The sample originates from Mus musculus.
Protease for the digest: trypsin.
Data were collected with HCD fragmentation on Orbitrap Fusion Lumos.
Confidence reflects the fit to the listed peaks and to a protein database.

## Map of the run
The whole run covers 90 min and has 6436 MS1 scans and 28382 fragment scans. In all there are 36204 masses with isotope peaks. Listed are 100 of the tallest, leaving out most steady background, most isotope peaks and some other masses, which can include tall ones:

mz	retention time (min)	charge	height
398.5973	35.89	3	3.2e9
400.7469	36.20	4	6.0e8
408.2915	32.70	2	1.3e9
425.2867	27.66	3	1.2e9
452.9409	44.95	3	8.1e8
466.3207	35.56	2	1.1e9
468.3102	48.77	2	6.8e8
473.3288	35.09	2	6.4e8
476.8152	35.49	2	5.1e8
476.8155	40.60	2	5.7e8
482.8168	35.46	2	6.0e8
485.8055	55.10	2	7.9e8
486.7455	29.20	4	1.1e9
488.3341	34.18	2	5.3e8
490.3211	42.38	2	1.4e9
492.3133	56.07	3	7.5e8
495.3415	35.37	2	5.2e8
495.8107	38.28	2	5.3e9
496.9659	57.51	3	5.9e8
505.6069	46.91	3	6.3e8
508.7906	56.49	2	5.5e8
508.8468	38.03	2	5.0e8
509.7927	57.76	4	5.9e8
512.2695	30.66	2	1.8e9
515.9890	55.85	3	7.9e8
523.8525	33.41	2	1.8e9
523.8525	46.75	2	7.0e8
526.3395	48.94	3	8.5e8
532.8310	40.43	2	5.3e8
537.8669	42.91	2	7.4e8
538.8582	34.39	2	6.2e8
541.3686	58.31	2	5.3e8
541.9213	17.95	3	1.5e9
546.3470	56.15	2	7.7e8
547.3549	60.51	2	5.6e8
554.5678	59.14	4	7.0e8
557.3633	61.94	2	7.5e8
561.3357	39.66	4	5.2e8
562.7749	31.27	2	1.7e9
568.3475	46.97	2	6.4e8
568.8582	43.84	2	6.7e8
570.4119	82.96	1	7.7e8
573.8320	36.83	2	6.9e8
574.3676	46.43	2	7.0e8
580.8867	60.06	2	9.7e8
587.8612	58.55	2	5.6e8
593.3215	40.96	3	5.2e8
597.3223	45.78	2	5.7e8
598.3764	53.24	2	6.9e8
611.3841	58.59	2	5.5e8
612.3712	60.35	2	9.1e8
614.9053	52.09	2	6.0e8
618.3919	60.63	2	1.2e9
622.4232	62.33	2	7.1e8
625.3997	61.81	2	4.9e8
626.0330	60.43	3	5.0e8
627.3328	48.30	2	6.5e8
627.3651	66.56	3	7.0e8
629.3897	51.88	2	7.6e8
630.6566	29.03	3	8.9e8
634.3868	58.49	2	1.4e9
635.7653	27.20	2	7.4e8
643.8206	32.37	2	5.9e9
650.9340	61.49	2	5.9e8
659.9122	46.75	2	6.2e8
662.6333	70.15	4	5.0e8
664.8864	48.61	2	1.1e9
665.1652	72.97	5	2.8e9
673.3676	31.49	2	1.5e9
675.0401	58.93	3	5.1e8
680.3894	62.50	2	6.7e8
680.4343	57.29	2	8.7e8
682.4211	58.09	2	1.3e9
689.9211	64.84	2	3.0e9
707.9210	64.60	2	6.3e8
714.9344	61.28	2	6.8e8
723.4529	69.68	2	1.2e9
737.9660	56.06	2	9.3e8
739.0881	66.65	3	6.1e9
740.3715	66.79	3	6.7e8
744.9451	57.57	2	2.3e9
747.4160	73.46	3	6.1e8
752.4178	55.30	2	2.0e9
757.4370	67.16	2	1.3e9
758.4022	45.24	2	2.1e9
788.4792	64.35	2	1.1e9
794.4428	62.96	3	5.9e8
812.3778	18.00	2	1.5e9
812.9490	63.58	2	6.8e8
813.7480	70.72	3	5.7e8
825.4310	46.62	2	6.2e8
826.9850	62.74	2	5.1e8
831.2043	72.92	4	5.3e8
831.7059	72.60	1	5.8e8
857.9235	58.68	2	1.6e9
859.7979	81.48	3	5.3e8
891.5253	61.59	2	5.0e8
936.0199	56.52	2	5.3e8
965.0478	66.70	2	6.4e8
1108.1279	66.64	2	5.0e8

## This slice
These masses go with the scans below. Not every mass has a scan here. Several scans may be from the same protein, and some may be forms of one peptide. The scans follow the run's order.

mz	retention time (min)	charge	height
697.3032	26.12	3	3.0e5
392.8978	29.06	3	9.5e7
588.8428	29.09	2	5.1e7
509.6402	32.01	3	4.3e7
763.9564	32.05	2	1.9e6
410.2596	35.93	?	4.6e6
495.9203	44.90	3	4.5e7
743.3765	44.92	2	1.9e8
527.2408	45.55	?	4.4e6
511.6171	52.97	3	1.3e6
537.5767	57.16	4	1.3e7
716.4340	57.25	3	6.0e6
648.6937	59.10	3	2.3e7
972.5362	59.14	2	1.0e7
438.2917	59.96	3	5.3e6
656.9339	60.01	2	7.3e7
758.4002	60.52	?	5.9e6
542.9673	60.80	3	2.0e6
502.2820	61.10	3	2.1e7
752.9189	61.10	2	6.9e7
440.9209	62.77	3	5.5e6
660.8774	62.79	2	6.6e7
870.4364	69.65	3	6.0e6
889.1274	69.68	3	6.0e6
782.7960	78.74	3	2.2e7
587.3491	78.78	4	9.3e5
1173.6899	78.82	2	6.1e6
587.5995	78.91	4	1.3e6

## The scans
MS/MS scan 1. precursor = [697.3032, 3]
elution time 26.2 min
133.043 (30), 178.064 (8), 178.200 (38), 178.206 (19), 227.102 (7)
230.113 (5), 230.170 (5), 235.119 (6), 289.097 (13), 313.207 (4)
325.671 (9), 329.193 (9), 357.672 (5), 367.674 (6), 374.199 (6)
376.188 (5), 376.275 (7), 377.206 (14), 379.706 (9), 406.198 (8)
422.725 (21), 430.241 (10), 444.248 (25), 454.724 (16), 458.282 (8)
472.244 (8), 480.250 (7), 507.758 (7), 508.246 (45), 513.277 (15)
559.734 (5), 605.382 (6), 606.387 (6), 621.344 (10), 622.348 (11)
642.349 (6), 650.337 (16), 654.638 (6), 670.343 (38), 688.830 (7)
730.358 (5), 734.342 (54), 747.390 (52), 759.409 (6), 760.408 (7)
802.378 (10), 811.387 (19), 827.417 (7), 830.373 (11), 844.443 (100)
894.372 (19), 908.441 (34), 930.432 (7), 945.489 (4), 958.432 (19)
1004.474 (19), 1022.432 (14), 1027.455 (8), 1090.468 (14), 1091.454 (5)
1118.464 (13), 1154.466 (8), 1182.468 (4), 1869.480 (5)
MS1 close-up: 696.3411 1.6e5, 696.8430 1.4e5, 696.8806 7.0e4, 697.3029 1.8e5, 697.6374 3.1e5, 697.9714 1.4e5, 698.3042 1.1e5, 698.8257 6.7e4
Fragment assignments: 329.19 [y3 +GPR]; 430.24 [y4 +T]; 357.67 [y6++ +HM[+15.9949]]; 811.39 [y7 +P]; 406.20 [y7++]; 908.44 [y8 +P]; 454.72 [y8++]; 377.21 [b1 +[+229.1629]-M[+15.9949]]; 508.25 [b2 +M]; 734.34 [b4 +PE]; 894.37 [b5 +C[+57.0215]]; 1022.43 [b6 +Q]; 1182.47 [b7 +C[+57.0215]]; 513.28 [y5-CH4SO]; 650.34 [y6-CH4SO]; 325.67 [y6-CH4SO++]; 747.39 [y7-CH4SO]; 374.20 [y7-CH4SO++]; 844.44 [y8-CH4SO]; 422.73 [y8-CH4SO++]; 1004.47 [y9-CH4SO]; 444.25 [b2-CH4SO]; 670.34 [b4-CH4SO]; 830.37 [b5-CH4SO]; 958.43 [b6-CH4SO]; 1118.46 [b7-CH4SO]; 480.25 [a2]; 1154.47 [a7]; 133.04 [imm C(cam)]; 230.17 [intact tag]
Best hit: [+229.1629]-M[+15.9949]MPEC[+57.0215]QC[+57.0215]PPHM[+15.9949]TGPR, probability 0.98
Protein: Prolow-density lipoprotein receptor-related protein 1 (Lrp1, Q91ZX7)

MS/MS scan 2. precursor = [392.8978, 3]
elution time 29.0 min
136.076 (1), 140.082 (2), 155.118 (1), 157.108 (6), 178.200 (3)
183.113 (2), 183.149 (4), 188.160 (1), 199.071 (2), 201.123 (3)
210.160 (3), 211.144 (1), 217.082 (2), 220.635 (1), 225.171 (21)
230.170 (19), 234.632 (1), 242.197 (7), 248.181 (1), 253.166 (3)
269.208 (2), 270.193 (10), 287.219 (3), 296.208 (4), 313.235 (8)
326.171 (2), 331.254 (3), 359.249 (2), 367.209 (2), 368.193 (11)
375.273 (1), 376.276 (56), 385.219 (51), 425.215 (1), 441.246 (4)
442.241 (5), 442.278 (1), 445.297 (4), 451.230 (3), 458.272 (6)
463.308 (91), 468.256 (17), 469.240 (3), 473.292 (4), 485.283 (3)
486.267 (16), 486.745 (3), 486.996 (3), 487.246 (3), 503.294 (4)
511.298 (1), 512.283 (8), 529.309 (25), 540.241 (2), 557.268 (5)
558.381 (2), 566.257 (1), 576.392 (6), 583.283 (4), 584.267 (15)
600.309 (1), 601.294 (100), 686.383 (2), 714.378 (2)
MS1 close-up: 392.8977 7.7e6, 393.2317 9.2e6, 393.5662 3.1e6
Fragment assignments: 376.28 [y1 +K[+229.1629]]; 463.31 [y2 +S]; 576.39 [y3 +L]; 270.19 [b2 +RI]; 385.22 [b3 +D]; 486.27 [b4 +T]; 601.29 [b5 +D]; 714.38 [b6 +L]; 359.25 [y1-NH3]; 445.30 [y2-H2O]; 558.38 [y3-H2O]; 253.17 [b2-NH3]; 367.21 [b3-H2O]; 368.19 [b3-NH3]; 468.26 [b4-H2O]; 469.24 [b4-NH3]; 234.63 [b4-H2O++]; 583.28 [b5-H2O]; 584.27 [b5-NH3]; 242.20 [a2]; 458.27 [a4]; 686.38 [a6]; 183.11 [int LS-H2O]; 199.07 [int DT-H2O]; 201.12 [int LS]; 217.08 [int DT]; 230.17 [intact tag]
Best hit: RIDTDLSK[+229.1629], probability 0.99
Protein: Succinate dehydrogenase [ubiquinone] iron-sulfur subunit, mitochondrial (Sdhb, Q9CQA3)

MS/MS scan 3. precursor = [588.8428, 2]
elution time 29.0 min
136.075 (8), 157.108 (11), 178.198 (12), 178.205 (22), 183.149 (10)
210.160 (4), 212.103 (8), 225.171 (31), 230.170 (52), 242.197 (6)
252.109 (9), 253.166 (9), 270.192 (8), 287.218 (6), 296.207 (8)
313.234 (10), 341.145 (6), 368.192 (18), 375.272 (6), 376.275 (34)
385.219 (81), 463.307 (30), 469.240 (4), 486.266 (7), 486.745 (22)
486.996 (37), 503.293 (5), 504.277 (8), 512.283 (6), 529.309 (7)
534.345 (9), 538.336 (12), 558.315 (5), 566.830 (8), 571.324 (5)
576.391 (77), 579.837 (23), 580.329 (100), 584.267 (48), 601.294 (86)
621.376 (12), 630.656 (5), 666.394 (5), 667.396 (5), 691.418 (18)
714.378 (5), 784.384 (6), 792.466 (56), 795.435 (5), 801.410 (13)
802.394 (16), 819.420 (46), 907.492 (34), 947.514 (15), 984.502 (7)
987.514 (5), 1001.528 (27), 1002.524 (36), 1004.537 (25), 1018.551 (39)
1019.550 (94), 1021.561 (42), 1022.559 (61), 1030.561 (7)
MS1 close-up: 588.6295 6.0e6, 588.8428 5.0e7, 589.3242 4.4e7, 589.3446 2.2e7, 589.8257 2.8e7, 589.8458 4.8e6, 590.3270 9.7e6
The same neutral mass as scan 2, in a different charge state and at about the same time. Shared peaks include scan 2's b2, b3, b4, b5, b6, y1, y2 and y3.
Fragment assignments: 376.28 [y1 +K[+229.1629]]; 463.31 [y2 +S]; 576.39 [y3 +L]; 691.42 [y4 +D]; 792.47 [y5 +T]; 907.49 [y6 +D]; 270.19 [b2 +RI]; 385.22 [b3 +D]; 486.27 [b4 +T]; 601.29 [b5 +D]; 714.38 [b6 +L]; 801.41 [b7 +S]; 253.17 [b2-NH3]; 368.19 [b3-NH3]; 469.24 [b4-NH3]; 584.27 [b5-NH3]; 784.38 [b7-NH3]; 242.20 [a2]; 579.84 [precursor-H2O++]; 580.33 [precursor-NH3++]; 230.17 [intact tag]
Best hit: RIDTDLSK[+229.1629], probability 0.99
Protein: Succinate dehydrogenase [ubiquinone] iron-sulfur subunit, mitochondrial (Sdhb, Q9CQA3)

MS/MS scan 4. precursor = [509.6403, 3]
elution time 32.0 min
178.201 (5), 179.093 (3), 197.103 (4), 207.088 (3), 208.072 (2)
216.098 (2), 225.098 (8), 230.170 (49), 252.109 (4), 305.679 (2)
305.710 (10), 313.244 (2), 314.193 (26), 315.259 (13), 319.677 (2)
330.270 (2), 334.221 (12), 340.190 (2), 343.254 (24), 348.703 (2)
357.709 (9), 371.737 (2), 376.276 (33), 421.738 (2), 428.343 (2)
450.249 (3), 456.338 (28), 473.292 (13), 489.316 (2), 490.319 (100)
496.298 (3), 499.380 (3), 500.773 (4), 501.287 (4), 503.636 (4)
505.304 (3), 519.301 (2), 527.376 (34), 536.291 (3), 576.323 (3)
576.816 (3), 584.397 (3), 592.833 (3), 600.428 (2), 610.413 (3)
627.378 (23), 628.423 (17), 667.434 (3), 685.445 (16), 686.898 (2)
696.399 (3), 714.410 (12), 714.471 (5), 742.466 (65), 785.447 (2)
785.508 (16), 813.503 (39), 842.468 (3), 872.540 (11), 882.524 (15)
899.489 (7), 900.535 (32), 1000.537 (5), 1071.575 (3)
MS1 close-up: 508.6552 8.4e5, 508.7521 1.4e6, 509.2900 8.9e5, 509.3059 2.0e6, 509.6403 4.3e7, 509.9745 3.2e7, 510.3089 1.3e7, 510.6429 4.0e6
Fragment assignments: 376.28 [y1 +K[+229.1629]]; 490.32 [y2 +N]; 627.38 [y3 +H]; 314.19 [y3++]; 714.41 [y4 +S]; 357.71 [y4++]; 785.45 [y5 +A]; 842.47 [y6 +G]; 421.74 [y6++]; 899.49 [y7 +G]; 450.25 [y7++]; 1000.54 [y8 +T]; 500.77 [y8++]; 1071.58 [y9 +A]; 536.29 [y9++]; 592.83 [y10++ +L]; 343.25 [b1 +[+229.1629]-I]; 456.34 [b2 +L]; 527.38 [b3 +A]; 628.42 [b4 +T]; 685.45 [b5 +G]; 742.47 [b6 +G]; 813.50 [b7 +A]; 900.54 [b8 +S]; 519.30 [b9++ +H]; 576.32 [b10++ +N]; 473.29 [y2-NH3]; 305.68 [y3-NH3++]; 696.40 [y4-H2O]; 348.70 [y4-H2O++]; 610.41 [b4-H2O]; 667.43 [b5-H2O]; 882.52 [b8-H2O]; 315.26 [a1]; 428.34 [a2]; 499.38 [a3]; 600.43 [a4]; 714.47 [a6]; 785.51 [a7]; 872.54 [a8]; 503.64 [precursor-H2O+++]; 197.10 [int SH-CO]; 207.09 [int SH-H2O]; 216.10 [int TGG]; 225.10 [int SH]; 252.11 [int HN]; 230.17 [intact tag]
Best hit: [+229.1629]-ILATGGASHNK[+229.1629], probability 0.99
Protein: Xylulose kinase (Xylb, Q3TNA1)

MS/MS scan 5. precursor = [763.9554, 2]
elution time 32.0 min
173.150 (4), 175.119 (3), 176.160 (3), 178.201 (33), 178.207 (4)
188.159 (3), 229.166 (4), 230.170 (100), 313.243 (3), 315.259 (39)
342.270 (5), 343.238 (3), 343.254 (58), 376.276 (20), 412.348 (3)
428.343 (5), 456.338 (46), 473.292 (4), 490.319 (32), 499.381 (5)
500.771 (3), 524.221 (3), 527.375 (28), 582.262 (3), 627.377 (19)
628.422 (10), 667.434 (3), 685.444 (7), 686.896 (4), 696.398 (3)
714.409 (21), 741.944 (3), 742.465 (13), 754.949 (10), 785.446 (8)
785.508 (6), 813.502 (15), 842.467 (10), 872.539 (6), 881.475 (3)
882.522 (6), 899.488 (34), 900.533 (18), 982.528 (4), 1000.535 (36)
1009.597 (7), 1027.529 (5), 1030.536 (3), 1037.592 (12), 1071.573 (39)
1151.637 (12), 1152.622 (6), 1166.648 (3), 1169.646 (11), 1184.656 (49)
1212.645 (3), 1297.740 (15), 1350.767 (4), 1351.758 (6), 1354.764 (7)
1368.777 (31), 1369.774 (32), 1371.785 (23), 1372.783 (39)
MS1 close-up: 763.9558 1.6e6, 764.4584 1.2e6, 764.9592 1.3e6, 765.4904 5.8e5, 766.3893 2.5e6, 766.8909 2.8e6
Same neutral mass as scan 4, in a different charge state and at about the same time. The peaks in common include scan 4's y3, y4, y5, y6, y7, y8, y8++ and y9.
Fragment assignments: 376.28 [y1 +K[+229.1629]]; 490.32 [y2 +N]; 627.38 [y3 +H]; 714.41 [y4 +S]; 785.45 [y5 +A]; 842.47 [y6 +G]; 899.49 [y7 +G]; 1000.54 [y8 +T]; 500.77 [y8++]; 1071.57 [y9 +A]; 1184.66 [y10 +L]; 343.25 [b1 +[+229.1629]-I]; 456.34 [b2 +L]; 527.38 [b3 +A]; 628.42 [b4 +T]; 685.44 [b5 +G]; 742.47 [b6 +G]; 813.50 [b7 +A]; 900.53 [b8 +S]; 1037.59 [b9 +H]; 1151.64 [b10 +N]; 473.29 [y2-NH3]; 696.40 [y4-H2O]; 881.48 [y7-H2O]; 982.53 [y8-H2O]; 1166.65 [y10-H2O]; 667.43 [b5-H2O]; 882.52 [b8-H2O]; 315.26 [a1]; 428.34 [a2]; 499.38 [a3]; 785.51 [a7]; 872.54 [a8]; 1009.60 [a9]; 754.95 [precursor-H2O++]; 230.17 [intact tag]
Best hit: [+229.1629]-ILATGGASHNK[+229.1629], probability 0.99
Protein: Xylulose kinase (Xylb, Q3TNA1)

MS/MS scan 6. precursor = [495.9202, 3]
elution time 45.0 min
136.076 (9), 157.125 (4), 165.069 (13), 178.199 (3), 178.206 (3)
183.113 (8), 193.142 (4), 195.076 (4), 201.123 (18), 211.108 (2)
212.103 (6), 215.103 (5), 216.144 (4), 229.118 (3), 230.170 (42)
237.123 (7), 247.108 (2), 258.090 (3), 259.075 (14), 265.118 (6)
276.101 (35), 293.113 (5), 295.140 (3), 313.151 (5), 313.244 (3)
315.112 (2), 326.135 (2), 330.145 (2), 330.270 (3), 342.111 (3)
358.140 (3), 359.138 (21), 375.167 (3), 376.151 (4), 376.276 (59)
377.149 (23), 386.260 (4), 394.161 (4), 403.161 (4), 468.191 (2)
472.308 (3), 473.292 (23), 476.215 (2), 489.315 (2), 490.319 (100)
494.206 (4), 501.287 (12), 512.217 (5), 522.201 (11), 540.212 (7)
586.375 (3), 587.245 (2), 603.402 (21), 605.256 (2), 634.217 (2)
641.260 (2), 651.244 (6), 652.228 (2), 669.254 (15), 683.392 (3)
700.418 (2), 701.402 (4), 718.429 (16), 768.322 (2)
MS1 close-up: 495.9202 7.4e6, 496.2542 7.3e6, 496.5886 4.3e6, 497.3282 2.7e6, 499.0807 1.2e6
Fragment assignments: 376.28 [y1 +K[+229.1629]]; 490.32 [y2 +N]; 603.40 [y3 +L]; 718.43 [y4 +D]; 276.10 [b2 +M[+15.9949]Q]; 377.15 [b3 +T]; 540.21 [b4 +Y]; 669.25 [b5 +E]; 768.32 [b6 +V]; 472.31 [y2-H2O]; 473.29 [y2-NH3]; 586.38 [y3-NH3]; 700.42 [y4-H2O]; 701.40 [y4-NH3]; 212.10 [b2-CH4SO]; 258.09 [b2-H2O]; 259.08 [b2-NH3]; 313.15 [b3-CH4SO]; 359.14 [b3-H2O]; 476.22 [b4-CH4SO]; 522.20 [b4-H2O]; 605.26 [b5-CH4SO]; 651.24 [b5-H2O]; 652.23 [b5-NH3]; 512.22 [a4]; 641.26 [a5]; 201.12 [int EV-CO]; 211.11 [int EV-H2O]; 215.10 [int VD]; 229.12 [int EV]; 237.12 [int TY-CO]; 247.11 [int TY-H2O]; 265.12 [int TY]; 293.11 [int YE]; 376.15 [int TYE-H2O]; 394.16 [int TYE]; 136.08 [imm Y]; 230.17 [intact tag]
Best hit: M[+15.9949]QTYEVDLNK[+229.1629], probability 0.99
Protein: Succinate dehydrogenase [ubiquinone] iron-sulfur subunit, mitochondrial (Sdhb, Q9CQA3)

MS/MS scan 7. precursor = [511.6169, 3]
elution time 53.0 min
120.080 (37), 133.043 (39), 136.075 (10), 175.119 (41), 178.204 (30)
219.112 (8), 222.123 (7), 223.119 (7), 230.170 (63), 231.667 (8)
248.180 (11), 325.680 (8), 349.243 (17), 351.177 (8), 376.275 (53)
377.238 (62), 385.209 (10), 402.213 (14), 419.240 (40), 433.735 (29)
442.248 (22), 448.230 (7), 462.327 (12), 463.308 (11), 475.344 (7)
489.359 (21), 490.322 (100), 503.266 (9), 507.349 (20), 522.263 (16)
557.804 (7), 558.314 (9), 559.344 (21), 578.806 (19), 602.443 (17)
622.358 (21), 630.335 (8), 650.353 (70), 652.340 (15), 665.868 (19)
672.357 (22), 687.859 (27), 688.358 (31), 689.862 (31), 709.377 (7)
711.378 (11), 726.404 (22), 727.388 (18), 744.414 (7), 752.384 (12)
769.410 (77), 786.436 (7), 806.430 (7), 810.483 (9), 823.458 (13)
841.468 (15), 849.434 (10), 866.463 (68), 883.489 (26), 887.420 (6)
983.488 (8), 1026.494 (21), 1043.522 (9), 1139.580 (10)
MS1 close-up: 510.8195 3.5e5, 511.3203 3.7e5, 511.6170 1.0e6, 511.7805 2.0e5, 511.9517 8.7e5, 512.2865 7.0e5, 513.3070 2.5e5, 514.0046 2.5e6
Fragment assignments: 175.12 [y1 +R]; 419.24 [y3 +PF]; 786.44 [y6 +PNR]; 883.49 [y7 +P]; 442.25 [y7++]; 1043.52 [y8 +C[+57.0215]]; 522.26 [y8++]; 578.81 [y9++ +I]; 377.24 [b1 +[+229.1629]-F]; 490.32 [b2 +I]; 650.35 [b3 +C[+57.0215]]; 557.80 [b7++]; 402.21 [y3-NH3]; 558.31 [y4-NH3]; 672.36 [y5-NH3]; 769.41 [y6-NH3]; 385.21 [y6-NH3++]; 866.46 [y7-NH3]; 433.74 [y7-NH3++]; 1026.49 [y8-NH3]; 1139.58 [y9-NH3]; 349.24 [a1]; 462.33 [a2]; 622.36 [a3]; 709.38 [int PPNRPF]; 120.08 [imm F]; 133.04 [imm C(cam)]; 230.17 [intact tag]
Best hit: [+229.1629]-FIC[+57.0215]PPNRPFR, probability 0.99
Protein: Prolow-density lipoprotein receptor-related protein 1 (Lrp1, Q91ZX7)

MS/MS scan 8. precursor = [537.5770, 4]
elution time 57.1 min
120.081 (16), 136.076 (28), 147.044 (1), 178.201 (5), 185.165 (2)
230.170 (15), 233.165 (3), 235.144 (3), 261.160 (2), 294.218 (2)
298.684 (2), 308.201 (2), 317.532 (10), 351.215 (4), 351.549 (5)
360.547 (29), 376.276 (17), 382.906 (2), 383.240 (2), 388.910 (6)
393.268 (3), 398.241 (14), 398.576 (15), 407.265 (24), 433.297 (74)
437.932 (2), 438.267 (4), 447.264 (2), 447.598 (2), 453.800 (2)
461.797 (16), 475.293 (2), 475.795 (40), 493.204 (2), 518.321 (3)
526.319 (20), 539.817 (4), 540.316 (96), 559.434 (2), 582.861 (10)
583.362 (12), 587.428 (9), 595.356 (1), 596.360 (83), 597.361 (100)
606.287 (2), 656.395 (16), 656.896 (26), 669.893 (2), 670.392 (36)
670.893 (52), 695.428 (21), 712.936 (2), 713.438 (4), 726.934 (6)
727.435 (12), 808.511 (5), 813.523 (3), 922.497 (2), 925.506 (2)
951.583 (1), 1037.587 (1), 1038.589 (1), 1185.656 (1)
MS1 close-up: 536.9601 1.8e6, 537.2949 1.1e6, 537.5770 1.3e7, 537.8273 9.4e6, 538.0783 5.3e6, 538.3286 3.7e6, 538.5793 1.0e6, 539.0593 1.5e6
Fragment assignments: 376.28 [y1 +K[+229.1629]]; 433.30 [y2 +G]; 596.36 [y3 +Y]; 298.68 [y3++]; 695.43 [y4 +V]; 808.51 [y5 +L]; 587.43 [b1 +[+229.1629]-K[+229.1629]]; 294.22 [b1++]; 813.52 [b3 +PE]; 407.27 [b3++]; 475.80 [b4++ +H]; 317.53 [b4+++]; 540.32 [b5++ +E]; 360.55 [b5+++]; 398.24 [b6+++ +L]; 670.39 [b7++ +F]; 447.26 [b7+++]; 726.93 [b8++ +L]; 526.32 [y7-NH3++]; 559.43 [a1]; 233.17 [int LF-CO]; 261.16 [int LF]; 493.20 [int PEHE]; 606.29 [int PEHEL]; 120.08 [imm F]; 136.08 [imm Y]; 230.17 [intact tag]; 398.58 [b6+++ isotope]; 447.60 [b7+++ isotope]; 670.89 [b7++ isotope]
Best hit: [+229.1629]-K[+229.1629]PEHELFLVYGK[+229.1629], probability 0.99
Protein: Prolow-density lipoprotein receptor-related protein 1 (Lrp1, Q91ZX7)

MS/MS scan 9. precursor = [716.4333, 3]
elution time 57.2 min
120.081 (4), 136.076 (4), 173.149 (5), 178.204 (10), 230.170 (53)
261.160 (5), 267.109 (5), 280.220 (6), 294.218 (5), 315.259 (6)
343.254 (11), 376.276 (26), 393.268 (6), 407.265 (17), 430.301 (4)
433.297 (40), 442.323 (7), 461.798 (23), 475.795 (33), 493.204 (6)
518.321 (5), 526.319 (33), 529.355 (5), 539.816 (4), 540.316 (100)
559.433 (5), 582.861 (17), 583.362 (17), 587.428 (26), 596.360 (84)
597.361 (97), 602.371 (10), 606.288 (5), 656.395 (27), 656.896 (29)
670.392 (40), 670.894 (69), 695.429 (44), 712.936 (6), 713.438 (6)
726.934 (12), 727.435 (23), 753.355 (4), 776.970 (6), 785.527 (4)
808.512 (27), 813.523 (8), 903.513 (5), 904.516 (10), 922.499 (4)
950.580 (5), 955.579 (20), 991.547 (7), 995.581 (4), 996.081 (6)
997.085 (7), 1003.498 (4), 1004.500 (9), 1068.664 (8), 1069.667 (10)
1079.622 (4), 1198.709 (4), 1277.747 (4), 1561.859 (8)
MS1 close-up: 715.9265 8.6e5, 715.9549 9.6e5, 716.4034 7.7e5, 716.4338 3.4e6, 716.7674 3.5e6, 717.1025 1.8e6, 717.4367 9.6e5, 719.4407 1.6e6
Same neutral mass as scan 8, in a different charge state and at about the same time. Recurring here: scan 8's b5++, b7++, b8++, y1, y2, y3, y4 and y5.
Fragment assignments: 376.28 [y1 +K[+229.1629]]; 433.30 [y2 +G]; 596.36 [y3 +Y]; 695.43 [y4 +V]; 808.51 [y5 +L]; 955.58 [y6 +F]; 1068.66 [y7 +L]; 587.43 [b1 +[+229.1629]-K[+229.1629]]; 294.22 [b1++]; 813.52 [b3 +PE]; 407.27 [b3++]; 950.58 [b4 +H]; 475.80 [b4++]; 1079.62 [b5 +E]; 540.32 [b5++]; 670.39 [b7++ +LF]; 726.93 [b8++ +L]; 526.32 [y7-NH3++]; 559.43 [a1]; 785.53 [a3]; 261.16 [int LF]; 267.11 [int EH]; 493.20 [int PEHE]; 606.29 [int PEHEL]; 753.36 [int PEHELF]; 120.08 [imm F]; 136.08 [imm Y]; 230.17 [intact tag]; 1069.67 [y7 isotope]
Best hit: [+229.1629]-K[+229.1629]PEHELFLVYGK[+229.1629], probability 0.99
Protein: Prolow-density lipoprotein receptor-related protein 1 (Lrp1, Q91ZX7)

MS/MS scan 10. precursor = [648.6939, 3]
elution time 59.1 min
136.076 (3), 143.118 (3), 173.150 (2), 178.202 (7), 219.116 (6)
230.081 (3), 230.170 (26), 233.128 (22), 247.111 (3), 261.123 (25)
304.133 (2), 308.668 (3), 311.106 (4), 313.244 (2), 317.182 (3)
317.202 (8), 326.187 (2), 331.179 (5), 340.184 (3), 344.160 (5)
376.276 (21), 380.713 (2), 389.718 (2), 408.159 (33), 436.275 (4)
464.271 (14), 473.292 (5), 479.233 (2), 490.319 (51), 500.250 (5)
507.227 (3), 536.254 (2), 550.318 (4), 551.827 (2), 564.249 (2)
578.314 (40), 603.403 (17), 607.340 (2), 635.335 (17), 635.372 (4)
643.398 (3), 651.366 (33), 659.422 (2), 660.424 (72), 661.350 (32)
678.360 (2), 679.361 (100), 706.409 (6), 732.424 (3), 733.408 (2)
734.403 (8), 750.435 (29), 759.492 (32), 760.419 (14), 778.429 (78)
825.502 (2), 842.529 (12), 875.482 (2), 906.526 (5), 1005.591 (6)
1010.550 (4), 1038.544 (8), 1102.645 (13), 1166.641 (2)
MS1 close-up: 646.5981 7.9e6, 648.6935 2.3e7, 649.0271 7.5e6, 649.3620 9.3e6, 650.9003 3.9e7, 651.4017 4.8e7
Fragment assignments: 376.28 [y1 +K[+229.1629]]; 490.32 [y2 +N]; 603.40 [y3 +I]; 660.42 [y4 +G]; 759.49 [y5 +V]; 906.53 [y6 +M[+15.9949]]; 1166.64 [y8 +PY]; 317.20 [b1 +[+229.1629]-S]; 464.27 [b2 +F]; 578.31 [b3 +N]; 679.36 [b4 +T]; 778.43 [b5 +V]; 875.48 [b6 +P]; 1038.54 [b7 +Y]; 473.29 [y2-NH3]; 643.40 [y4-NH3]; 842.53 [y6-CH4SO]; 1005.59 [y7-CH4SO]; 1102.65 [y8-CH4SO]; 661.35 [b4-H2O]; 760.42 [b5-H2O]; 436.28 [a2]; 550.32 [a3]; 651.37 [a4]; 750.44 [a5]; 1010.55 [a7]; 219.12 [int M[+15.9949]V-CO]; 233.13 [int PY-CO]; 247.11 [int M[+15.9949]V]; 261.12 [int PY]; 304.13 [int M[+15.9949]VG]; 311.11 [int YM[+15.9949]]; 408.16 [int PYM[+15.9949]]; 507.23 [int VPYM[+15.9949]]; 564.25 [int PYM[+15.9949]VG]; 136.08 [imm Y]; 230.17 [intact tag]
Best hit: [+229.1629]-SFNTVPYM[+15.9949]VGINK[+229.1629], probability 0.99
Protein: Liver carboxylesterase 1 (Ces1, Q8VCC2)

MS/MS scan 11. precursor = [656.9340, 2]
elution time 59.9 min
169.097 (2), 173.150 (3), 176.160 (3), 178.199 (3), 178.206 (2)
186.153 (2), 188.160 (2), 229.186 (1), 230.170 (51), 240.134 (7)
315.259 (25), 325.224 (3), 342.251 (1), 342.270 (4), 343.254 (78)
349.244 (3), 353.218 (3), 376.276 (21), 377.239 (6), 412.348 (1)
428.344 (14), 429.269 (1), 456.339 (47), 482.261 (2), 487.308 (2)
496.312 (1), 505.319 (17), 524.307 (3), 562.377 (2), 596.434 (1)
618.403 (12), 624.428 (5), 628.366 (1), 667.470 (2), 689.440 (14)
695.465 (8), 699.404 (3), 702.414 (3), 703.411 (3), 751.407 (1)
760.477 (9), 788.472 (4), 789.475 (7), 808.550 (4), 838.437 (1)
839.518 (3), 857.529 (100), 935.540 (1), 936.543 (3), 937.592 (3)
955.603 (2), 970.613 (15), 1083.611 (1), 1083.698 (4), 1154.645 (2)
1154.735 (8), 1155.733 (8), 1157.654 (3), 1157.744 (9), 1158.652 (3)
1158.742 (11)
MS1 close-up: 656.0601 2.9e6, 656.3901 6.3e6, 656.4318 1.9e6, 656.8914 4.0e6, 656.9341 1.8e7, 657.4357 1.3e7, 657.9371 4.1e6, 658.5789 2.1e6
Fragment assignments: 376.28 [y1 +K[+229.1629]]; 505.32 [y2 +E]; 618.40 [y3 +I]; 689.44 [y4 +A]; 760.48 [y5 +A]; 857.53 [y6 +P]; 429.27 [y6++]; 970.61 [y7 +I]; 343.25 [b1 +[+229.1629]-L]; 456.34 [b2 +I]; 624.43 [b4 +PA]; 695.47 [b5 +A]; 808.55 [b6 +I]; 937.59 [b7 +E]; 487.31 [y2-H2O]; 839.52 [y6-H2O]; 315.26 [a1]; 428.34 [a2]; 596.43 [a4]; 667.47 [a5]; 169.10 [int PA]; 240.13 [int PAA]; 353.22 [int IPAA]; 482.26 [int PAAIE]; 230.17 [intact tag]
Best hit: [+229.1629]-LIPAAIEK[+229.1629], probability 0.99
Protein: Liver carboxylesterase 1 (Ces1, Q8VCC2)

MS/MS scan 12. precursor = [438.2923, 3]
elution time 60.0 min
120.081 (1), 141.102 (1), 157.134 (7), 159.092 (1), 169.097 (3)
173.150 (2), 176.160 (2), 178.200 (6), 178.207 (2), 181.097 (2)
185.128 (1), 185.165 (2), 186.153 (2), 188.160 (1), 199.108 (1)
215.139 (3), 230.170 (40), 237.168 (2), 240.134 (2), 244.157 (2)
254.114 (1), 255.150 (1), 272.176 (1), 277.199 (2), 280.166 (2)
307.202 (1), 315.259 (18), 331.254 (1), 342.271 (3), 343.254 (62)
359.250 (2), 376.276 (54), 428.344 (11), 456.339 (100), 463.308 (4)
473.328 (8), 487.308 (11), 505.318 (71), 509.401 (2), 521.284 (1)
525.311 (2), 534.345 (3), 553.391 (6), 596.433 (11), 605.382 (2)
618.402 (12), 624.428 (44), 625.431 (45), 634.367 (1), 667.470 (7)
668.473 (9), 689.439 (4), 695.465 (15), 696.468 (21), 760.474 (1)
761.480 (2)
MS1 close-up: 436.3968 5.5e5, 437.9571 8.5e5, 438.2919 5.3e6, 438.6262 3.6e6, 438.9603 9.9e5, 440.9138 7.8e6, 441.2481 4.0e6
The same neutral mass as scan 11, at another charge and at about the same time. Recurring here: scan 11's b2, b4, b5, y1, y2, y3, y4 and y5.
Fragment assignments: 376.28 [y1 +K[+229.1629]]; 505.32 [y2 +E]; 618.40 [y3 +I]; 689.44 [y4 +A]; 760.47 [y5 +A]; 343.25 [b1 +[+229.1629]-L]; 456.34 [b2 +I]; 553.39 [b3 +P]; 624.43 [b4 +A]; 695.47 [b5 +A]; 359.25 [y1-NH3]; 487.31 [y2-H2O]; 244.16 [y2-H2O++]; 315.26 [a1]; 428.34 [a2]; 596.43 [a4]; 667.47 [a5]; 141.10 [int PA-CO]; 157.13 [int AI-CO]; 169.10 [int PA]; 185.13 [int AI]; 240.13 [int PAA]; 230.17 [intact tag]
Best hit: [+229.1629]-LIPAAIEK[+229.1629], probability 0.99
Protein: Liver carboxylesterase 1 (Ces1, Q8VCC2)

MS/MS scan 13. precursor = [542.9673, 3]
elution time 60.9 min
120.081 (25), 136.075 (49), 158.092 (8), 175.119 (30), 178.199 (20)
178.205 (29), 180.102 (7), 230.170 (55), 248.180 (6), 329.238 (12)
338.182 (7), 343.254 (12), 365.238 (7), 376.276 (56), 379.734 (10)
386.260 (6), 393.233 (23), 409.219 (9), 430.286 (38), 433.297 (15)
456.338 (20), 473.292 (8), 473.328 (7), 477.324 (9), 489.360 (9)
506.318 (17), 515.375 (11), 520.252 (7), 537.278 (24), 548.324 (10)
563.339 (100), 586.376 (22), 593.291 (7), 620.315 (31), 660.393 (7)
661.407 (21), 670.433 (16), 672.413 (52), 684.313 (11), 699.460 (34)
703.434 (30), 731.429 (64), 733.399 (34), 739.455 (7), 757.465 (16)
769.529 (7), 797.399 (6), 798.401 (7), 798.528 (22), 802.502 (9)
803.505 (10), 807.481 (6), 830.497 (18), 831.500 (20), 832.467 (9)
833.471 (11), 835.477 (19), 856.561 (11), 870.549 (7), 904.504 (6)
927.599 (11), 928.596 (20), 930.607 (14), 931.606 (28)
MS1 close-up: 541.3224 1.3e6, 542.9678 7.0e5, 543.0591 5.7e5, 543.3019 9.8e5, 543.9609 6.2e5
Fragment assignments: 175.12 [y1 +R]; 338.18 [y2 +Y]; 409.22 [y3 +A]; 537.28 [y4 +Q]; 684.31 [y5 +M[+15.9949]]; 797.40 [y6 +L]; 393.23 [b1 +[+229.1629]-Y]; 506.32 [b2 +L]; 563.34 [b3 +G]; 660.39 [b4 +P]; 731.43 [b5 +A]; 830.50 [b6 +V]; 158.09 [y1-NH3]; 520.25 [y4-NH3]; 620.32 [y5-CH4SO]; 733.40 [y6-CH4SO]; 832.47 [y7-CH4SO]; 365.24 [a1]; 703.43 [a5]; 802.50 [a6]; 136.08 [imm Y]; 230.17 [intact tag]
Best hit: [+229.1629]-YLGPAVLM[+15.9949]QAYR, probability 0.99
Protein: Succinate dehydrogenase [ubiquinone] iron-sulfur subunit, mitochondrial (Sdhb, Q9CQA3)

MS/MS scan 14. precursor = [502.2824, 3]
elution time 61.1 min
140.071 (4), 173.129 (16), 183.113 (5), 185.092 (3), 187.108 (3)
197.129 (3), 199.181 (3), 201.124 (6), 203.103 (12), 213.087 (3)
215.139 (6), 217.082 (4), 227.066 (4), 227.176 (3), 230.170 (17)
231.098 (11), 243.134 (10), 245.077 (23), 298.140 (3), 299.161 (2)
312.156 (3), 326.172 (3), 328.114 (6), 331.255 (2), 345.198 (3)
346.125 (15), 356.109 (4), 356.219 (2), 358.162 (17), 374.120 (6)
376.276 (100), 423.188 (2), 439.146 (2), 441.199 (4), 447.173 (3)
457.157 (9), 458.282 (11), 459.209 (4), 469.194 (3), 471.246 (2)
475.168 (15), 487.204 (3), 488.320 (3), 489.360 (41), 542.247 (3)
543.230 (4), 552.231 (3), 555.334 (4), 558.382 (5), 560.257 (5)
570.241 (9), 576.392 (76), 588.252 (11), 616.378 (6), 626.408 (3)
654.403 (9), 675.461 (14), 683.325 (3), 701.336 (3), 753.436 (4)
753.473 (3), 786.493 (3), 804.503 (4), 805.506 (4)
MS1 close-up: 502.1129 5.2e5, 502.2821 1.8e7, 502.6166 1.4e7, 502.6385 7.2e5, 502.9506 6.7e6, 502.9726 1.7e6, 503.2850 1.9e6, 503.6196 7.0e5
Fragment assignments: 376.28 [y1 +K[+229.1629]]; 489.36 [y2 +L]; 576.39 [y3 +S]; 675.46 [y4 +V]; 804.50 [y5 +E]; 231.10 [b2 +TE]; 346.13 [b3 +D]; 475.17 [b4 +E]; 588.25 [b5 +L]; 701.34 [b6 +L]; 558.38 [y3-H2O]; 786.49 [y5-H2O]; 213.09 [b2-H2O]; 328.11 [b3-H2O]; 457.16 [b4-H2O]; 570.24 [b5-H2O]; 683.33 [b6-H2O]; 203.10 [a2]; 447.17 [a4]; 560.26 [a5]; 173.13 [int SL-CO]; 183.11 [int SL-H2O]; 187.11 [int VS]; 199.18 [int LL-CO]; 201.12 [int SL]; 215.14 [int EL-CO]; 217.08 [int ED-CO]; 227.07 [int ED-H2O]; 227.18 [int LL]; 243.13 [int EL]; 245.08 [int ED]; 356.11 [int EDE-H2O]; 356.22 [int ELL]; 358.16 [int DEL]; 374.12 [int EDE]; 471.25 [int DELL]; 487.20 [int EDEL]; 230.17 [intact tag]
Best hit: TEDELLEVSLK[+229.1629], probability 0.99
Protein: Liver carboxylesterase 1 (Ces1, Q8VCC2)

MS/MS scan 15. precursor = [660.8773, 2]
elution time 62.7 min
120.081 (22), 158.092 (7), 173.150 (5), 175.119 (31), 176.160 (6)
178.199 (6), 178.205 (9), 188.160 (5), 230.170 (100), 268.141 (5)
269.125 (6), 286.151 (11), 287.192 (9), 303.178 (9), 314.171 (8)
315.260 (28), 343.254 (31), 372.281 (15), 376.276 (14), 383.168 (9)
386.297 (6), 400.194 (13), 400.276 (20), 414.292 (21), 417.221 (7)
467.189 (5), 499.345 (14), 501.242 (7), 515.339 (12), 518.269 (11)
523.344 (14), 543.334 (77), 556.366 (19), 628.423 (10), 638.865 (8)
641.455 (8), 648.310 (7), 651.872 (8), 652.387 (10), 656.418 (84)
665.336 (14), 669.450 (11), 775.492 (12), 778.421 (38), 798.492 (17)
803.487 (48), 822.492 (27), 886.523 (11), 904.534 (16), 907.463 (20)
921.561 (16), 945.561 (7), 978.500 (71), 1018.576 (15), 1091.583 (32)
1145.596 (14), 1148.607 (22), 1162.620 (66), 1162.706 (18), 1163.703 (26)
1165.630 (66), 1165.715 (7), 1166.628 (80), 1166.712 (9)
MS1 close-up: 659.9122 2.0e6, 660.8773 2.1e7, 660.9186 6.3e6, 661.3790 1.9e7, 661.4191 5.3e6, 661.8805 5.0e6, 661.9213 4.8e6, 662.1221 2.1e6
Fragment assignments: 175.12 [y1 +R]; 303.18 [y2 +Q]; 417.22 [y3 +N]; 518.27 [y4 +T]; 665.34 [y5 +F]; 778.42 [y6 +L]; 907.46 [y7 +E]; 978.50 [y8 +A]; 343.25 [b1 +[+229.1629]-L]; 414.29 [b2 +A]; 543.33 [b3 +E]; 656.42 [b4 +L]; 803.49 [b5 +F]; 904.53 [b6 +T]; 1018.58 [b7 +N]; 158.09 [y1-NH3]; 286.15 [y2-NH3]; 400.19 [y3-NH3]; 501.24 [y4-NH3]; 648.31 [y5-NH3]; 886.52 [b6-H2O]; 315.26 [a1]; 386.30 [a2]; 515.34 [a3]; 628.42 [a4]; 775.49 [a5]; 651.87 [precursor-H2O++]; 314.17 [int AEL]; 120.08 [imm F]; 230.17 [intact tag]
Best hit: [+229.1629]-LAELFTNQR, probability 0.99
Protein: Liver carboxylesterase 1 (Ces1, Q8VCC2)
Another precursor seems to contribute: [+229.1629]-GLVGIEFK[+229.1629], charge 2, m/z 660.92; its peaks: 376.28 [y1]; 400.28 [b2]; 499.35 [b3]; 523.34 [y2]; 556.37 [b4]; 652.39 [y3]; 669.45 [b5]; 798.49 [b6]; 822.49 [y5]; 921.56 [y6]; 945.56 [b7]

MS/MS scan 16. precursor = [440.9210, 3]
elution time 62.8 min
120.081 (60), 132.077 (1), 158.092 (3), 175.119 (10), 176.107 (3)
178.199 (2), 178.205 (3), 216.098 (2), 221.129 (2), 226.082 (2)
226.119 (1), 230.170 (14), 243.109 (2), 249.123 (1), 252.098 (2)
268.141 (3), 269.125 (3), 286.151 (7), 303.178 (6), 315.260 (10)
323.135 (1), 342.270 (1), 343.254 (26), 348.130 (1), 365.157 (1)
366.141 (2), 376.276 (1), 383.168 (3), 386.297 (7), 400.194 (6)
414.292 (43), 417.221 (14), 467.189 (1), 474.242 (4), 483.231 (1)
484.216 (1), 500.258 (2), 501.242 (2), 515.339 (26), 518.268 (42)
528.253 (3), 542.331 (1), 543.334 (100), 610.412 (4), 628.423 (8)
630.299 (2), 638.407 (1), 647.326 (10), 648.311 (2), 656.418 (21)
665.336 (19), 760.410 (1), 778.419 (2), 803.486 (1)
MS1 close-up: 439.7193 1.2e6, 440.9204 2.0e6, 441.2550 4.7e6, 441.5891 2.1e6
Same neutral mass as scan 15, in a different charge state and at about the same time. Recurring here: scan 15's b4, b5, y1, y2, y3, y4, y5 and y6.
Fragment assignments: 175.12 [y1 +R]; 303.18 [y2 +Q]; 417.22 [y3 +N]; 518.27 [y4 +T]; 665.34 [y5 +F]; 778.42 [y6 +L]; 343.25 [b1 +[+229.1629]-L]; 414.29 [b2 +A]; 543.33 [b3 +E]; 656.42 [b4 +L]; 803.49 [b5 +F]; 158.09 [y1-NH3]; 286.15 [y2-NH3]; 400.19 [y3-NH3]; 500.26 [y4-H2O]; 501.24 [y4-NH3]; 647.33 [y5-H2O]; 648.31 [y5-NH3]; 760.41 [y6-H2O]; 638.41 [b4-H2O]; 315.26 [a1]; 386.30 [a2]; 515.34 [a3]; 628.42 [a4]; 216.10 [int TN]; 221.13 [int FT-CO]; 243.11 [int NQ]; 249.12 [int FT]; 120.08 [imm F]; 230.17 [intact tag]
Best hit: [+229.1629]-LAELFTNQR, probability 0.99
Protein: Liver carboxylesterase 1 (Ces1, Q8VCC2)

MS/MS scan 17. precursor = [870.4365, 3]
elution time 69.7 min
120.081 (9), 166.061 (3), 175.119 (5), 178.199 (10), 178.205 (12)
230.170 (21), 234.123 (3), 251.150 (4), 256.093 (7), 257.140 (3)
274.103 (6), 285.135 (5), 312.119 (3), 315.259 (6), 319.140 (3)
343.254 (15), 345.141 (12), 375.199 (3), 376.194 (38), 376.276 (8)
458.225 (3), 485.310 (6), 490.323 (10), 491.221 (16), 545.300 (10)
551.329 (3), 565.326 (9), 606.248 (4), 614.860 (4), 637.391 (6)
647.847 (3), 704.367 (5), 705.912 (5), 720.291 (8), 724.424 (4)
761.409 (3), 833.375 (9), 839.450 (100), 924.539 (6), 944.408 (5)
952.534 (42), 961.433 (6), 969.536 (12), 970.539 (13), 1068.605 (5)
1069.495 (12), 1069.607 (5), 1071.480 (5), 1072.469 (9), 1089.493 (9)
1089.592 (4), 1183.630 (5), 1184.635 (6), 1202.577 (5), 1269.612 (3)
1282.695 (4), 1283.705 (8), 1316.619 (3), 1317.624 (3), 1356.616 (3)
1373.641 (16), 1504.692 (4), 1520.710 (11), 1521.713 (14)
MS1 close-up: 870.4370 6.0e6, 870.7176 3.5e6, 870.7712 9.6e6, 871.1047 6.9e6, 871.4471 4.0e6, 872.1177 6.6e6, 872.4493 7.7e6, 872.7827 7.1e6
Fragment assignments: 175.12 [y1 +R]; 376.19 [y4 +GSG]; 491.22 [y5 +D]; 606.25 [y6 +D]; 720.29 [y7 +N]; 833.38 [y8 +I]; 961.43 [y9 +Q]; 1089.49 [y10 +Q]; 1202.58 [y11 +I]; 1316.62 [y12 +N]; 1373.64 [y13 +G]; 1520.71 [y14 +F]; 343.25 [b1 +[+229.1629]-I]; 490.32 [b2 +F]; 637.39 [b3 +F]; 724.42 [b4 +S]; 839.45 [b5 +D]; 952.53 [b6 +I]; 1089.59 [b7 +H]; 545.30 [b7++]; 704.37 [b10++ +FGN]; 944.41 [y9-NH3]; 1071.48 [y10-H2O]; 1072.47 [y10-NH3]; 1356.62 [y13-NH3]; 315.26 [a1]; 924.54 [a6]; 251.15 [int IH]; 257.14 [int HF-CO]; 285.14 [int HF]; 319.14 [int FGN]; 120.08 [imm F]; 230.17 [intact tag]; 1317.62 [y12 isotope]; 1521.71 [y14 isotope]
Best hit: [+229.1629]-IFFSDIHFGNIQQINDDGSGR, probability 0.99
Protein: Prolow-density lipoprotein receptor-related protein 1 (Lrp1, Q91ZX7)

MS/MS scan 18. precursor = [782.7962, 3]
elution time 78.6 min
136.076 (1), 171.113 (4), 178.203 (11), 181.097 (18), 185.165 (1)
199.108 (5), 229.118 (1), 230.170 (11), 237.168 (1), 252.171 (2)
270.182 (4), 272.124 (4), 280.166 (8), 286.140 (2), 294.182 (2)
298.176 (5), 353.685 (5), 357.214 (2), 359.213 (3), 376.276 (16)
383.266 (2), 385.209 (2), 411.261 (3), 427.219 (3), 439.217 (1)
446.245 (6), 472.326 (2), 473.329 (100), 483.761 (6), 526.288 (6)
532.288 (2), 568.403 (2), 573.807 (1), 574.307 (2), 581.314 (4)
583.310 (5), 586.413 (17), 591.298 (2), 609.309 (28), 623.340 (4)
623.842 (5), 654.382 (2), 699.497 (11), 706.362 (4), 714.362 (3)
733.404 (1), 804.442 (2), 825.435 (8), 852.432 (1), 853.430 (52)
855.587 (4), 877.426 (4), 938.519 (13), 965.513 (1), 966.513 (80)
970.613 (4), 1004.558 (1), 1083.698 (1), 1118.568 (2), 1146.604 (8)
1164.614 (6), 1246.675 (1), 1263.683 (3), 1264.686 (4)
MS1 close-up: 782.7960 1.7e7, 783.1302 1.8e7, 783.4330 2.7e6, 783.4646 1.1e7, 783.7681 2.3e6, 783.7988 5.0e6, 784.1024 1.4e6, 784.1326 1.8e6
Fragment assignments: 376.28 [y1 +K[+229.1629]]; 473.33 [y2 +P]; 237.17 [y2++]; 586.41 [y3 +L]; 699.50 [y4 +L]; 855.59 [y6 +GV]; 970.61 [y7 +D]; 1083.70 [y8 +I]; 359.21 [b1 +[+229.1629]-E]; 446.25 [b2 +S]; 609.31 [b3 +Y]; 706.36 [b4 +P]; 853.43 [b5 +F]; 966.51 [b6 +L]; 1164.61 [b8 +PT]; 1263.68 [b9 +V]; 568.40 [y3-H2O]; 591.30 [b3-H2O]; 1146.60 [b8-H2O]; 581.31 [a3]; 825.44 [a5]; 938.52 [a6]; 171.11 [int PT-CO]; 181.10 [int PT-H2O]; 199.11 [int PT]; 229.12 [int ID]; 270.18 [int GVL]; 272.12 [int DGV]; 280.17 [int PTV-H2O]; 286.14 [int IDG]; 298.18 [int PTV]; 383.27 [int GVLL]; 385.21 [int VIDG]; 411.26 [int LPTV]; 526.29 [int PTVID]; 583.31 [int PTVIDG]; 136.08 [imm Y]; 230.17 [intact tag]; 1264.69 [b9 isotope]
Best hit: [+229.1629]-ESYPFLPTVIDGVLLPK[+229.1629], probability 0.99
Protein: Liver carboxylesterase 1 (Ces1, Q8VCC2)

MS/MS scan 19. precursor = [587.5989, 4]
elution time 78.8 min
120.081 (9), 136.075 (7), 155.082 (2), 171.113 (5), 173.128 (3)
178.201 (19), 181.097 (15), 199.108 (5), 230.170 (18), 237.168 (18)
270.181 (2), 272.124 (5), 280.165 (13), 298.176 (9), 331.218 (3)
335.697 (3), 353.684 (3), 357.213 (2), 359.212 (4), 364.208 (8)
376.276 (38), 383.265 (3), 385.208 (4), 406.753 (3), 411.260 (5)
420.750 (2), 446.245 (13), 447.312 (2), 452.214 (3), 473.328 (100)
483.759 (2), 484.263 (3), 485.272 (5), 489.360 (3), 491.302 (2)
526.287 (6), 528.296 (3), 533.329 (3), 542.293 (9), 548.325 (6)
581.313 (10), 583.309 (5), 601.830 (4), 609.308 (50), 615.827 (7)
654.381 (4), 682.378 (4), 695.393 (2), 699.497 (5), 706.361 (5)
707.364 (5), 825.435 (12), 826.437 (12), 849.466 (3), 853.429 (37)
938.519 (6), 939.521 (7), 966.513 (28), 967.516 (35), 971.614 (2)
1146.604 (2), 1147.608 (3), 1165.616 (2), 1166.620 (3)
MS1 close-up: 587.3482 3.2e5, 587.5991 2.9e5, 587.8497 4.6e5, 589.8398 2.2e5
Fragment assignments: 376.28 [y1 +K[+229.1629]]; 473.33 [y2 +P]; 237.17 [y2++]; 699.50 [y4 +LL]; 359.21 [b1 +[+229.1629]-E]; 446.25 [b2 +S]; 609.31 [b3 +Y]; 706.36 [b4 +P]; 853.43 [b5 +F]; 966.51 [b6 +L]; 1146.60 [b8-H2O]; 331.22 [a1]; 581.31 [a3]; 825.44 [a5]; 938.52 [a6]; 171.11 [int PT-CO]; 181.10 [int PT-H2O]; 199.11 [int PT]; 270.18 [int GVL]; 272.12 [int DGV]; 280.17 [int PTV-H2O]; 298.18 [int PTV]; 383.27 [int GVLL]; 385.21 [int VIDG]; 411.26 [int LPTV]; 526.29 [int PTVID]; 583.31 [int PTVIDG]; 120.08 [imm F]; 136.08 [imm Y]; 230.17 [intact tag]; 707.36 [b4 isotope]; 826.44 [a5 isotope]; 939.52 [a6 isotope]; 967.52 [b6 isotope]; 1147.61 [b8-H2O isotope]
Best hit: [+229.1629]-ESYPFLPTVIDGVLLPK[+229.1629] selected as M+1, probability 0.99
Protein: Liver carboxylesterase 1 (Ces1, Q8VCC2)

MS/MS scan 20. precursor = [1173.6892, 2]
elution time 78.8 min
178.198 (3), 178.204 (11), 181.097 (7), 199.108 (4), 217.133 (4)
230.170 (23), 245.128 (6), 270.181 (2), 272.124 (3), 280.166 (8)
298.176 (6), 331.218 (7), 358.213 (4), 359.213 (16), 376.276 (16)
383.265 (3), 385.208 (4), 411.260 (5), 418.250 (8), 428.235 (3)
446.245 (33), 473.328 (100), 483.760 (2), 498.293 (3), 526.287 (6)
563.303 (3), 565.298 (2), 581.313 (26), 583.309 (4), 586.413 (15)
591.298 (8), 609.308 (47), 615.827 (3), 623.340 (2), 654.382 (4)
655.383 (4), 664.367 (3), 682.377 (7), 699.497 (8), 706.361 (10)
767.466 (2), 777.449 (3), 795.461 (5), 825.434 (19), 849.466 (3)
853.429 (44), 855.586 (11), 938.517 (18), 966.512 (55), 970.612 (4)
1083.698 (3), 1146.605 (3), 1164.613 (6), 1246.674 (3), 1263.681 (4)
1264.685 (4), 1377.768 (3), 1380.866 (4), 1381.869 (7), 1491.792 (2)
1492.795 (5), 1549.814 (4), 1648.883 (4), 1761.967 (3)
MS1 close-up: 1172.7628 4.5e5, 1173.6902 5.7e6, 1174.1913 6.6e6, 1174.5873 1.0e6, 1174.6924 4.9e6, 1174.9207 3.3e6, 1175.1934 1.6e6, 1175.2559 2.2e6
Same neutral mass as scan 18, at another charge and at about the same time. Recurring here: scan 18's b9, y1, y2, y3, y4, y6, y7 and y8.
Fragment assignments: 376.28 [y1 +K[+229.1629]]; 473.33 [y2 +P]; 586.41 [y3 +L]; 699.50 [y4 +L]; 855.59 [y6 +GV]; 970.61 [y7 +D]; 1083.70 [y8 +I]; 1380.87 [y11 +PTV]; 359.21 [b1 +[+229.1629]-E]; 446.25 [b2 +S]; 609.31 [b3 +Y]; 706.36 [b4 +P]; 853.43 [b5 +F]; 966.51 [b6 +L]; 1164.61 [b8 +PT]; 1263.68 [b9 +V]; 1491.79 [b11 +ID]; 428.24 [b2-H2O]; 591.30 [b3-H2O]; 1146.61 [b8-H2O]; 331.22 [a1]; 418.25 [a2]; 581.31 [a3]; 825.43 [a5]; 938.52 [a6]; 181.10 [int PT-H2O]; 199.11 [int PT]; 217.13 [int PF-CO]; 245.13 [int PF]; 270.18 [int GVL]; 272.12 [int DGV]; 280.17 [int PTV-H2O]; 298.18 [int PTV]; 358.21 [int PFL]; 383.27 [int GVLL]; 385.21 [int VIDG]; 411.26 [int LPTV]; 526.29 [int PTVID]; 583.31 [int PTVIDG]; 655.38 [int PFLPTV]; 230.17 [intact tag]; 1264.69 [b9 isotope]; 1381.87 [y11 isotope]
Best hit: [+229.1629]-ESYPFLPTVIDGVLLPK[+229.1629], probability 0.99
Protein: Liver carboxylesterase 1 (Ces1, Q8VCC2)

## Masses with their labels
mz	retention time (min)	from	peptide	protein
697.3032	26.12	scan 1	[+229.1629]-M[+15.9949]MPEC[+57.0215]QC[+57.0215]PPHM[+15.9949]TGPR	Lrp1
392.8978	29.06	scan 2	RIDTDLSK[+229.1629]	Sdhb
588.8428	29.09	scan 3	RIDTDLSK[+229.1629]	Sdhb
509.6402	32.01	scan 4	[+229.1629]-ILATGGASHNK[+229.1629]	Xylb
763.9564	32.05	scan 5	[+229.1629]-ILATGGASHNK[+229.1629]	Xylb
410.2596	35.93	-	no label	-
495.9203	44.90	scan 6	M[+15.9949]QTYEVDLNK[+229.1629]	Sdhb
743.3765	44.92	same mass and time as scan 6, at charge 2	M[+15.9949]QTYEVDLNK[+229.1629]	Sdhb
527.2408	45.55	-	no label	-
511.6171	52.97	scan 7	[+229.1629]-FIC[+57.0215]PPNRPFR	Lrp1
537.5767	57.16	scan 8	[+229.1629]-K[+229.1629]PEHELFLVYGK[+229.1629]	Lrp1
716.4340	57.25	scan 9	[+229.1629]-K[+229.1629]PEHELFLVYGK[+229.1629]	Lrp1
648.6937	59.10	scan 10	[+229.1629]-SFNTVPYM[+15.9949]VGINK[+229.1629]	Ces1
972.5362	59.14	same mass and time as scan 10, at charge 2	[+229.1629]-SFNTVPYM[+15.9949]VGINK[+229.1629]	Ces1
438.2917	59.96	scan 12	[+229.1629]-LIPAAIEK[+229.1629]	Ces1
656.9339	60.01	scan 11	[+229.1629]-LIPAAIEK[+229.1629]	Ces1
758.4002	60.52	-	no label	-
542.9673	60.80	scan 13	[+229.1629]-YLGPAVLM[+15.9949]QAYR	Sdhb
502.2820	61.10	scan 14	TEDELLEVSLK[+229.1629]	Ces1
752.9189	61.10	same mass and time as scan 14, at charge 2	TEDELLEVSLK[+229.1629]	Ces1
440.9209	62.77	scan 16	[+229.1629]-LAELFTNQR	Ces1
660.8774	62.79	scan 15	[+229.1629]-LAELFTNQR	Ces1
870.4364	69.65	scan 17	[+229.1629]-IFFSDIHFGNIQQINDDGSGR	Lrp1
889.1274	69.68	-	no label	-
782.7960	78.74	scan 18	[+229.1629]-ESYPFLPTVIDGVLLPK[+229.1629]	Ces1
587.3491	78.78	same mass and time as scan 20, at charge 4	[+229.1629]-ESYPFLPTVIDGVLLPK[+229.1629]	Ces1
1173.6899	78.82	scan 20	[+229.1629]-ESYPFLPTVIDGVLLPK[+229.1629]	Ces1
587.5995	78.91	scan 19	[+229.1629]-ESYPFLPTVIDGVLLPK[+229.1629] selected as M+1	Ces1

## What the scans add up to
- Scans 1, 7, 8, 9 and 17: 4 peptides of Prolow-density lipoprotein receptor-related protein 1 (Lrp1, Q91ZX7). These scans cover residues 522-533, 2256-2276, 3694-3703 and 4394-4408 of its 4545 residues.
- Scans 2, 3, 6 and 13: 3 peptides of Succinate dehydrogenase [ubiquinone] iron-sulfur subunit, mitochondrial (Sdhb, Q9CQA3). These scans cover residues 60-69, 118-125 and 208-219 of its 282 residues.
- Scans 10, 11, 12, 14, 15, 16, 18, 19 and 20: 5 peptides of Liver carboxylesterase 1 (Ces1, Q8VCC2). These scans cover residues 97-105, 289-299, 313-329, 339-351 and 393-400 of its 565 residues.